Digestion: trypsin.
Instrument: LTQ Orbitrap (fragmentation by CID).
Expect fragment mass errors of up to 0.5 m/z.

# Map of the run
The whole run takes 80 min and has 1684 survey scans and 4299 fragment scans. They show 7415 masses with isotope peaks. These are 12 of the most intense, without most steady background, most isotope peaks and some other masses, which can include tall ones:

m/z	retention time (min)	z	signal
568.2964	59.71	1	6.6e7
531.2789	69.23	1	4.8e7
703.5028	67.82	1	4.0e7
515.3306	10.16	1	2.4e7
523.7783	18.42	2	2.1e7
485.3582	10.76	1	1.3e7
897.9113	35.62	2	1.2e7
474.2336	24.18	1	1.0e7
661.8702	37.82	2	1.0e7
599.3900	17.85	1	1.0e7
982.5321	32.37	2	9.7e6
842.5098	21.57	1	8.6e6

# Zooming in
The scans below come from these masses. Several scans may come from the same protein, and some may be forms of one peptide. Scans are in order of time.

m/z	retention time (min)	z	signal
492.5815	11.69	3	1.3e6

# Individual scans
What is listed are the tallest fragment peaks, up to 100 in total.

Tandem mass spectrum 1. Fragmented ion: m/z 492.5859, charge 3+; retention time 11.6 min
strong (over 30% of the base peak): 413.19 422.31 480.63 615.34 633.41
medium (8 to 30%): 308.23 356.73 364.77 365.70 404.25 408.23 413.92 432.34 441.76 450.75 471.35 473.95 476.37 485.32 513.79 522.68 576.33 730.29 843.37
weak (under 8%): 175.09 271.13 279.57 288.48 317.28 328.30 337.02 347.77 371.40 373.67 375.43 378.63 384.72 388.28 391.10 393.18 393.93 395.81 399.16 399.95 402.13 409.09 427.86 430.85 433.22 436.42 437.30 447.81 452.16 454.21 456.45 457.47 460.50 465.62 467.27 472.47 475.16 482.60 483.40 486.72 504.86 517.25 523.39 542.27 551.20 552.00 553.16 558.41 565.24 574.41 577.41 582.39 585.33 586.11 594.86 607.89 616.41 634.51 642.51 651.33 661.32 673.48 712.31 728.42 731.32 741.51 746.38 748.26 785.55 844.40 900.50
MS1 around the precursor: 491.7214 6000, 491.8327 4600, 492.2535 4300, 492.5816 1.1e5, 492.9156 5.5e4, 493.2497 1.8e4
Assignments: 175.09 y1 +R | 393.18 y3 +SM | 730.29 y6 +HSI | 365.70 y6(2+) | 843.37 y7 +L | 422.31 y7(2+) | 633.41 b5 | 746.38 b6 +L | 373.67 b6(2+) | 542.27 b9(2+) +HSI | 651.33 b11(2+) +SM | 356.73 y6-H2O(2+) | 413.19 y7-H2O(2+) | 615.34 b5-H2O | 364.77 b6-H2O(2+) | 616.41 b5-H2O 13C | 634.51 b5 13C | 731.32 y6 13C | 844.40 y7 13C
Call: FWTTPLHSISMR
Certainty: 75%
Close rivals: none close

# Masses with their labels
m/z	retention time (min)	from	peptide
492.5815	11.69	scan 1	FWTTPLHSISMR (uncertain)